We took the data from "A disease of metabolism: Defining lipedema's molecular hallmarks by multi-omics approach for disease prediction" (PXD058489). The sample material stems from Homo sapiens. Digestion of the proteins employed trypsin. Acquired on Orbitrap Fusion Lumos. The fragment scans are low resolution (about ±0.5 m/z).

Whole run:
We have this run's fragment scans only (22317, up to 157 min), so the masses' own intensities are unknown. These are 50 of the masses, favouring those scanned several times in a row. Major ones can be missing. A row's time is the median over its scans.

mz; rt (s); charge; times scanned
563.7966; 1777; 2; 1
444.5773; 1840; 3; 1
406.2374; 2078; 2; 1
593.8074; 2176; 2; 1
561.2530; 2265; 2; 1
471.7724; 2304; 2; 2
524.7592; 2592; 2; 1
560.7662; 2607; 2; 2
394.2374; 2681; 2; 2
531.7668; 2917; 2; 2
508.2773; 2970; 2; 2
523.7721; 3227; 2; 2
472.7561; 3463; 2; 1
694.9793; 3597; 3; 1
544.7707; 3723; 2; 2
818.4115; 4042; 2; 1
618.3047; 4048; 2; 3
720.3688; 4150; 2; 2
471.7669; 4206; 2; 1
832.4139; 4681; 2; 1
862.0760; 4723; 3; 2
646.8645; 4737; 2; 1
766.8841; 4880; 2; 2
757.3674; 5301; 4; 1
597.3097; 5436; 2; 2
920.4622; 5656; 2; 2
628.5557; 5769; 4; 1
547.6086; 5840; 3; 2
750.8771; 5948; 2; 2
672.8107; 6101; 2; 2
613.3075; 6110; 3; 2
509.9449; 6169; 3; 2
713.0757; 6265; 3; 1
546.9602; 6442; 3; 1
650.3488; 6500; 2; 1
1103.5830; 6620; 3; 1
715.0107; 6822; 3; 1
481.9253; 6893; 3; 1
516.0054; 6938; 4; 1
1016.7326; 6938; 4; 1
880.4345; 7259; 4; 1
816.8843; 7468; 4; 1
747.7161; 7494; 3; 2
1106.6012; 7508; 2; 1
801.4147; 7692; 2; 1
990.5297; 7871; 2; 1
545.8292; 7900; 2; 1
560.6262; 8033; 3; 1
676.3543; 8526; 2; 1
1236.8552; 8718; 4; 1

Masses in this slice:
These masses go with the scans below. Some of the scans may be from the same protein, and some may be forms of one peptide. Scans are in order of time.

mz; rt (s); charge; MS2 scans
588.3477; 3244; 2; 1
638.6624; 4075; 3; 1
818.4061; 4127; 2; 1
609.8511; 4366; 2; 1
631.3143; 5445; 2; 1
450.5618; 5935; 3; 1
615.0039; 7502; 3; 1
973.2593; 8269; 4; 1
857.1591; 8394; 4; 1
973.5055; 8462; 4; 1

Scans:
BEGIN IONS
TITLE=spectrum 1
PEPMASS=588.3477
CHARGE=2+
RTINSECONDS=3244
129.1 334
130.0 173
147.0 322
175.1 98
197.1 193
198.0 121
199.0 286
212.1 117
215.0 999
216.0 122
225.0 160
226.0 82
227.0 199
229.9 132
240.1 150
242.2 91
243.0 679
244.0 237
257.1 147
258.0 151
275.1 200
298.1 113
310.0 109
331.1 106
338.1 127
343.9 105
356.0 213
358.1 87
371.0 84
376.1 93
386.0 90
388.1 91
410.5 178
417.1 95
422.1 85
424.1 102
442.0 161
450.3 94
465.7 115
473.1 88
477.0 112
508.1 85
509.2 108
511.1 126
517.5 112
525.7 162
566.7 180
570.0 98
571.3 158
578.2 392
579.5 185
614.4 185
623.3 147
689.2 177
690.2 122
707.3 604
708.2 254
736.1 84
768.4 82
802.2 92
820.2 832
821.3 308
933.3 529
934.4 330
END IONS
Possible sequences: {"EIILETTTKK": 0.99}
What each peak is:
- y1-H2O+, 129.1
- y1+, 147.0
- a2+, 215.0
- b2-H2O+, 225.0
- b2+, 243.0
- y2-H2O+, 257.1
- y2+, 275.1
- b3-H2O+, 338.1
- b3+, 356.0
- y3+, 376.1
- y5+, 578.2
- prec-H2O++, 579.5
- y6-H2O+, 689.2
- y6+, 707.3
- y6+ iso1, 708.2
- y7+, 820.2
- y7+ iso1, 821.3
- y8+, 933.3
- y8+ iso1, 934.4

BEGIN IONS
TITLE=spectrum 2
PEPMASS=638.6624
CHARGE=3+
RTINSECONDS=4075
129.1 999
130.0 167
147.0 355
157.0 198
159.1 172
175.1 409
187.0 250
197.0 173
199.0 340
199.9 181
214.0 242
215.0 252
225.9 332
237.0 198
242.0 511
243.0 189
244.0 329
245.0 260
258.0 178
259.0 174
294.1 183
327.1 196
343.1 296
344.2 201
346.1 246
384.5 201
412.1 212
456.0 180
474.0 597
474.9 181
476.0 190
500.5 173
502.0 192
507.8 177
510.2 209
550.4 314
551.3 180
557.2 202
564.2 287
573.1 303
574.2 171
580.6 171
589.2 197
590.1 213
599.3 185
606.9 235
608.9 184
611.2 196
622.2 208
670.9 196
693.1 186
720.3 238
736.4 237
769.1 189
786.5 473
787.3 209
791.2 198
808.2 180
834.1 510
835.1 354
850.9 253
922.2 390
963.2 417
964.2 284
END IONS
Possible sequences: {"VDKTLEQHENFVEVAR": 0.99}
What each peak is:
- y1-H2O+, 157.0
- y1+, 175.1
- a2+, 187.0
- b2-H2O+, 197.0
- b2+, 215.0
- y3-H2O+, 327.1
- b3+, 343.1
- y4+, 474.0
- y4+ iso1, 474.9
- b8++, 476.0
- y9++, 550.4
- b5+, 557.2
- y5+, 573.1
- y6+, 720.3
- y13++, 786.5
- y7+, 834.1
- y7+ iso1, 835.1
- y8+, 963.2
- y8+ iso1, 964.2

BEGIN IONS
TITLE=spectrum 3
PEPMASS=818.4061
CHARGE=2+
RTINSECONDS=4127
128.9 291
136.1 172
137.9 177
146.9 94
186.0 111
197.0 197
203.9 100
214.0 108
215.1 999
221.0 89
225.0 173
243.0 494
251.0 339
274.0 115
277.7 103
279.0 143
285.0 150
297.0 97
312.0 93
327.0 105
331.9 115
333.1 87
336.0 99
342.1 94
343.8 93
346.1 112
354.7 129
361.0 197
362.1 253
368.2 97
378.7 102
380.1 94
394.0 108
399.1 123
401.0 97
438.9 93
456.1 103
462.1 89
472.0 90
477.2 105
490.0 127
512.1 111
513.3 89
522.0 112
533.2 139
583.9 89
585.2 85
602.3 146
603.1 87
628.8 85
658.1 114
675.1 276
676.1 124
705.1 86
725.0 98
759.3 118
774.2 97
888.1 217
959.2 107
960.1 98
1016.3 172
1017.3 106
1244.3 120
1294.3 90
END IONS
Possible sequences: {"ELVN(+0.98)YGANVNAQSQK": 0.80, "ELVNYGANVNAQSQK via the M+1 peak": 0.05}
What each peak is, taking the likeliest candidate:
- y1-H2O+, 128.9
- y1+, 146.9
- a2+, 215.1
- b2-H2O+, 225.0
- b2+, 243.0
- b3+, 342.1
- y3+, 362.1
- y4+, 490.0
- y6-NH3+, 658.1
- y6+, 675.1
- y6+ iso1, 676.1
- y7+, 774.2
- y8+, 888.1
- y9+, 959.2
- y10+, 1016.3
- y10+ iso1, 1017.3
- y12+, 1294.3

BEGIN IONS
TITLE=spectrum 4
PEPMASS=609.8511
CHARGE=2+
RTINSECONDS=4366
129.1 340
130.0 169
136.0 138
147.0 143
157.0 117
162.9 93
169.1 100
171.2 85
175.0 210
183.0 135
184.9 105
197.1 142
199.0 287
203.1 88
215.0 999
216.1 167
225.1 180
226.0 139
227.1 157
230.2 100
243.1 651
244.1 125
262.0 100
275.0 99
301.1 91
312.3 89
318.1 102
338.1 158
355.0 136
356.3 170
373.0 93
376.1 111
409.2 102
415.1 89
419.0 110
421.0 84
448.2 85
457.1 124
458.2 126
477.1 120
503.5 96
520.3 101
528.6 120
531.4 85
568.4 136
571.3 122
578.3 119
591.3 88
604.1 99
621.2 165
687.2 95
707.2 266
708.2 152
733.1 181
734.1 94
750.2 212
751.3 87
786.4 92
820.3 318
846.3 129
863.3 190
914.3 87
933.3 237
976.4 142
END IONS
Against scan 1, the neutral mass is about 43.01 Da heavier. The peaks in common include that scan's b2+, b3+ and y1+. Moved by the same mass: that scan's y2+ to 318.1, y3+ to 419.0, y5+ to 621.2, y6+ to 750.2, y7+ to 863.3.
Possible sequences: {"EIILETTTK(+43.01)K": 0.90}
What each peak is:
- y1-H2O+, 129.1
- y1+, 147.0
- a2+, 215.0
- b2-H2O+, 225.1
- b2+, 243.1
- y2-NH3+, 301.1
- y2+, 318.1
- b3-H2O+, 338.1
- b3+, 356.3
- y3+, 419.0
- y4+, 520.3
- y5+, 621.2
- y6+, 750.2
- y6+ iso1, 751.3
- y7+, 863.3
- y8+, 976.4

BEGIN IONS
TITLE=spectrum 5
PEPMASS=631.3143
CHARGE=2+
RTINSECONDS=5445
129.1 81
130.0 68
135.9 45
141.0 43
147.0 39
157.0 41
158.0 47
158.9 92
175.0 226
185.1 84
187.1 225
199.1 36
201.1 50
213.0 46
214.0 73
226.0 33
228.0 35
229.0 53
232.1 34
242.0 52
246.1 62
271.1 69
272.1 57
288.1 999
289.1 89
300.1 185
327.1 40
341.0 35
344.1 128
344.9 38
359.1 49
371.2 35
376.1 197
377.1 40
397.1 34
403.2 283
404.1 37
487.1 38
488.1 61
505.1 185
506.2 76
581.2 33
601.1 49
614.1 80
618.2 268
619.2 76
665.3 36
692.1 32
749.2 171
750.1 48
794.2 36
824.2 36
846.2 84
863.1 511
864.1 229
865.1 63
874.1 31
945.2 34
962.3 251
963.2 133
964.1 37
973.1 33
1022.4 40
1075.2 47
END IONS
Possible sequences: {"GEIVNMLEGSGR": 0.99}
What each peak is:
- y1-H2O+, 157.0
- y1-NH3+, 158.0
- a2+, 158.9
- y1+, 175.0
- b2+, 187.1
- y2-H2O+, 214.0
- y2+, 232.1
- b3+, 300.1
- y4-NH3+, 359.1
- a4+, 371.2
- y4+, 376.1
- y4+ iso1, 377.1
- y5-H2O+, 487.1
- y5-NH3+, 488.1
- y5+, 505.1
- y5+ iso1, 506.2
- y6-NH3+, 601.1
- y6+, 618.2
- y6+ iso1, 619.2
- y7+, 749.2
- y7+ iso1, 750.1
- y8-NH3+, 846.2
- y8+, 863.1
- y8+ iso1, 864.1
- y9-NH3+, 945.2
- y9+, 962.3
- y9+ iso1, 963.2

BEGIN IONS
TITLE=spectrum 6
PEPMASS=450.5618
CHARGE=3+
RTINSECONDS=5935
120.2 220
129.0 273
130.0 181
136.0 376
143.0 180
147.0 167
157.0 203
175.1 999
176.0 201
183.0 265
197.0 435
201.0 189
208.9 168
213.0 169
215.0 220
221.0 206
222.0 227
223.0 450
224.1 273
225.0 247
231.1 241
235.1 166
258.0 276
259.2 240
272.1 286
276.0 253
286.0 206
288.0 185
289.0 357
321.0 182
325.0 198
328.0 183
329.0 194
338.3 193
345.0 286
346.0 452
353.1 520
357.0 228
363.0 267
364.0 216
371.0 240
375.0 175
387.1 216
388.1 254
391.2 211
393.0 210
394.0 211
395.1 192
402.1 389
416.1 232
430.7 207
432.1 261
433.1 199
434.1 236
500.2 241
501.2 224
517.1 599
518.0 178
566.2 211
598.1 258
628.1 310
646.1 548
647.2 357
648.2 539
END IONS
Possible sequences: {"ELQFSVEDINR": 0.99}
What each peak is:
- y1+, 175.1
- a2+, 215.0
- y2+, 289.0
- b6++ or b3-H2O+, 353.1
- b3+, 371.0
- y3+, 402.1
- y4+, 517.1
- y4+ iso1, 518.0
- y5+, 646.1

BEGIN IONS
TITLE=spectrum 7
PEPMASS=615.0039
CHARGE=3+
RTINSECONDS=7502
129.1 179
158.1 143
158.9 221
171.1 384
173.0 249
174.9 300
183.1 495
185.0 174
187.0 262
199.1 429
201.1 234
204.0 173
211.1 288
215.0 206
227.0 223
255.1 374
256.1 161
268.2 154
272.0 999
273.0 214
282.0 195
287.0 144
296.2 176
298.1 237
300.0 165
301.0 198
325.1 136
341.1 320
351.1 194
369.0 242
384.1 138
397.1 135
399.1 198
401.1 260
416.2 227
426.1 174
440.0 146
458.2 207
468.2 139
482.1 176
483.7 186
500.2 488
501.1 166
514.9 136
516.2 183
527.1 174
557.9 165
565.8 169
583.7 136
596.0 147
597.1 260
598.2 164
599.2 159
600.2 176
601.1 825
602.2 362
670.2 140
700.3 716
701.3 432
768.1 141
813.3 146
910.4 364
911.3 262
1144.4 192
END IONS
Possible sequences: {"LLGN(+0.98)QATFSPIVTVEPR": 0.90, "LLGNQ(+0.98)ATFSPIVTVEPR": 0.05}
Too few site-determining ions to place the modification firmly.
What each peak is, taking the likeliest candidate:
- y1+, 174.9
- a2+, 199.1
- y3++, 201.1
- b2+, 227.0
- y2+, 272.0
- y5++, 301.0
- y3-NH3+, 384.1
- b4+, 399.1
- y3+, 401.1
- b9-H2O++, 458.2
- y4+, 500.2
- y4+ iso1, 501.1
- b5+, 527.1
- y5+, 601.1
- y5+ iso1, 602.2
- y6+, 700.3
- y7+, 813.3
- y8+, 910.4
- y8+ iso1, 911.3
- y10+, 1144.4

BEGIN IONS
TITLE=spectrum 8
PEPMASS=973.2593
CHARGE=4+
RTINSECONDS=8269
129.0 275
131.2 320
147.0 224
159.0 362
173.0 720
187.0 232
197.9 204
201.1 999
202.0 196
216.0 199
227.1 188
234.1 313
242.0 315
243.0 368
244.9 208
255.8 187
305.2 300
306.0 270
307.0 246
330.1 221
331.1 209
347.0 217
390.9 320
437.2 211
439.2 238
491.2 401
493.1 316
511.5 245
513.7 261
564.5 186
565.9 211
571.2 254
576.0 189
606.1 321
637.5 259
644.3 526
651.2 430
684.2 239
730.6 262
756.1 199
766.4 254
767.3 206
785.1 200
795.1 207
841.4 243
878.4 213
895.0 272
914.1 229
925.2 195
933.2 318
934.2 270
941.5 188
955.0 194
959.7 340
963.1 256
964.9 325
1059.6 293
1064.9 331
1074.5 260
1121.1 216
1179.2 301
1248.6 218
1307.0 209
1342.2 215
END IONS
Possible sequences: {"SLLQYGGSANAESVQGVTPLHLAAQEGHAEMVALLLSK": 0.90}
What each peak is:
- y1-H2O+, 129.0
- y1+, 147.0
- a2+, 173.0
- b2+, 201.1
- y2-H2O+, 216.0
- y2+, 234.1
- y3-NH3+, 330.1
- y3+, 347.0
- y6+, 644.3
- y18++, 959.7
- y20++, 1064.9
- y10+, 1074.5
- y25++, 1307.0

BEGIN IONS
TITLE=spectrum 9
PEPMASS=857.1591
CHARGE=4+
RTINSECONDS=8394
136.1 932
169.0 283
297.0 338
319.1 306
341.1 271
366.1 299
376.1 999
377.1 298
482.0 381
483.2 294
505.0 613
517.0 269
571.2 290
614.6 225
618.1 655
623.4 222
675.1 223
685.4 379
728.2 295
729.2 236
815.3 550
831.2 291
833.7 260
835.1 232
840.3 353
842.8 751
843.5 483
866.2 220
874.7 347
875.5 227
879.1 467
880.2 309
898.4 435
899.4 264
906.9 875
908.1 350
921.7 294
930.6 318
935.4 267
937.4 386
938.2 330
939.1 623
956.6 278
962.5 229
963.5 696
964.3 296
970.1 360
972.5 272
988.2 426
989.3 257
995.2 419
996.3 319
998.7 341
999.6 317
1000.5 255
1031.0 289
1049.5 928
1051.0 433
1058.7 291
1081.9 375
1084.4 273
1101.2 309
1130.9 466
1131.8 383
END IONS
Compared with scan 5, the neutral mass is about 2163.99 Da heavier. Shared peaks include that scan's y4+, y5+ and y6+.
Possible sequences: {"EGQNANMENLYTALQSIDRGEIVNM(+15.99)LEGSGR": 0.99}
What each peak is:
- imm(Y), 136.1
- b2-H2O+, 169.0
- y3+, 319.1
- y4+, 376.1
- y4+ iso1, 377.1
- y5+, 505.0
- y6+, 618.1
- b7-NH3+, 728.2
- y15++, 831.2
- y16++, 874.7
- y8+, 879.1
- y8+ iso1, 880.2
- y17++ or b17++, 939.1
- b9+, 988.2
- b9+ iso1, 989.3
- y18++, 995.2
- y19++, 1031.0
- y20++, 1081.9
- b10+, 1101.2

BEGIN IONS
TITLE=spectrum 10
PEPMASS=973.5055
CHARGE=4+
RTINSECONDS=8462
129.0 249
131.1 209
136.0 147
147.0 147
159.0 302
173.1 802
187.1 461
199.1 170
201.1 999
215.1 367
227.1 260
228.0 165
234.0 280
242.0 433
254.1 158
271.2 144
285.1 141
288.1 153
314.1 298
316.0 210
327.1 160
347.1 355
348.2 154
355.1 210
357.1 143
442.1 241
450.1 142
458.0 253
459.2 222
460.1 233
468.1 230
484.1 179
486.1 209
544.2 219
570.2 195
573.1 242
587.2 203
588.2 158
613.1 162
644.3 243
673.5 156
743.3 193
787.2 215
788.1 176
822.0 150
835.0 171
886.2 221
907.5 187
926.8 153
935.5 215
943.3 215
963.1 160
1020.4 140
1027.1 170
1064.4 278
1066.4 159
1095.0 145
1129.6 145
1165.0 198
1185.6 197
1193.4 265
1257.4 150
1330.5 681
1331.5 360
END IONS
Possible sequences: {"SLLQYGGSAN(+0.98)AESVQGVTPLHLAAQEGHAEMVALLLSK": 0.45, "SLLQYGGSANAESVQGVTPLHLAAQ(+0.98)EGHAEMVALLLSK": 0.20, "SLLQYGGSANAESVQ(+0.98)GVTPLHLAAQEGHAEMVALLLSK": 0.15}
Too few site-determining ions to place the modification firmly.
What each peak is, taking the likeliest candidate:
- y1-H2O+, 129.0
- imm(Y), 136.0
- y1+, 147.0
- a2+, 173.1
- b2+, 201.1
- y2+, 234.0
- b3+, 314.1
- y3+, 347.1
- b4+, 442.1
- y4+, 460.1
- b5-H2O+, 587.2
- y6+, 644.3
- y7+, 743.3
- y20++, 1064.4
- y22++, 1165.0

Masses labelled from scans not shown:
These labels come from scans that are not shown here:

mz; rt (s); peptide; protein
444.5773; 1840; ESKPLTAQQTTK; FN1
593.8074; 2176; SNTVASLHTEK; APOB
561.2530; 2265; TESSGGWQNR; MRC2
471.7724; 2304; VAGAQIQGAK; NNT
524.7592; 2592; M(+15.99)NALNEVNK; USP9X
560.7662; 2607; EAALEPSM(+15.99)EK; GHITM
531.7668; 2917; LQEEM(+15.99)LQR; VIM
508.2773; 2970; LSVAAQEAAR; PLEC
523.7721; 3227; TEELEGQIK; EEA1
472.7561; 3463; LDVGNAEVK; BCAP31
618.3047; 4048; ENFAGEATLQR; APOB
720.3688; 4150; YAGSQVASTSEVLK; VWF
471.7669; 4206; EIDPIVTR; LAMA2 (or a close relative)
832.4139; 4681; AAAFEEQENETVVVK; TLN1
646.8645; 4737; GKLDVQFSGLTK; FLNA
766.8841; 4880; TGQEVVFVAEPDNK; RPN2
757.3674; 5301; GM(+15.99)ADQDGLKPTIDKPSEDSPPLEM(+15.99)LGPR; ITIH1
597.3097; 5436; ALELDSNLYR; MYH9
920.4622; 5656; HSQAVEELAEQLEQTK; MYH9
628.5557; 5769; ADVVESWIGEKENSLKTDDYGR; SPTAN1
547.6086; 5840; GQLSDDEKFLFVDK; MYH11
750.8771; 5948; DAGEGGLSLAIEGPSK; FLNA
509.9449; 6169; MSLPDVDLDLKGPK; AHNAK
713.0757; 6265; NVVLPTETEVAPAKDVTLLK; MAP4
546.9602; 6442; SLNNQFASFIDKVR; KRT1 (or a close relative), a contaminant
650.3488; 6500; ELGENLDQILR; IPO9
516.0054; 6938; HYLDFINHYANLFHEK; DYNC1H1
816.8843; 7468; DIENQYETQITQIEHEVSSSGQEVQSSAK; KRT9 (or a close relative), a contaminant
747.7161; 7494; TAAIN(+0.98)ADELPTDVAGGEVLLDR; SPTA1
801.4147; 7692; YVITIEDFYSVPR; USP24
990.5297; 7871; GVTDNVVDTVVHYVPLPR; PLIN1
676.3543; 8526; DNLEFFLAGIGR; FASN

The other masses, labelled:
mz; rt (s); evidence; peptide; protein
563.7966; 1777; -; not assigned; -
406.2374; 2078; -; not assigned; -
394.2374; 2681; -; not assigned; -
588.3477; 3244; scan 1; EIILETTTKK; ANK1
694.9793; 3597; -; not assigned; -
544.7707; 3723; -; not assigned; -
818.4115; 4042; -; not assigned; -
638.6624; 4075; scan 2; VDKTLEQHENFVEVAR; ANK1
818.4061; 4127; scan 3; ELVN(+0.98)YGANVNAQSQK (modification uncertain); ANK1
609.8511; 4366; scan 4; EIILETTTK(+43.01)K; ANK1
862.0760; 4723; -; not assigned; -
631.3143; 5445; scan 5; GEIVNMLEGSGR; ANK1
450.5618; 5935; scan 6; ELQFSVEDINR; ANK1
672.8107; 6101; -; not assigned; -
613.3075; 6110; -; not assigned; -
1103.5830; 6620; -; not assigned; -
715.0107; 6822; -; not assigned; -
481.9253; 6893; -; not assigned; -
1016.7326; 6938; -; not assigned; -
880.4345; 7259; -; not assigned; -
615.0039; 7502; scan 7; LLGN(+0.98)QATFSPIVTVEPR (site uncertain); ANK1
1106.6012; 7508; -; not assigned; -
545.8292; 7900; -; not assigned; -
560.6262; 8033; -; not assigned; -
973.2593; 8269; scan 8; SLLQYGGSANAESVQGVTPLHLAAQEGHAEMVALLLSK; ANK1
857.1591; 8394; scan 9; EGQNANMENLYTALQSIDRGEIVNM(+15.99)LEGSGR; ANK1
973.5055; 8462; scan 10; SLLQYGGSAN(+0.98)AESVQGVTPLHLAAQEGHAEMVALLLSK (only a guess); ANK1, if the peptide is right
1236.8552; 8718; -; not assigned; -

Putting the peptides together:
- Scans 1, 2, 3, 4, 5, 6, 7, 8 and 9: 8 peptides of Ankyrin-1 (ANK1, P16157). These scans cover residues 68-77, 96-110, 620-657, 1121-1137, 1266-1281, 1424-1434 and 1458-1488 of its 1881 residues. Scan 10 may belong here too.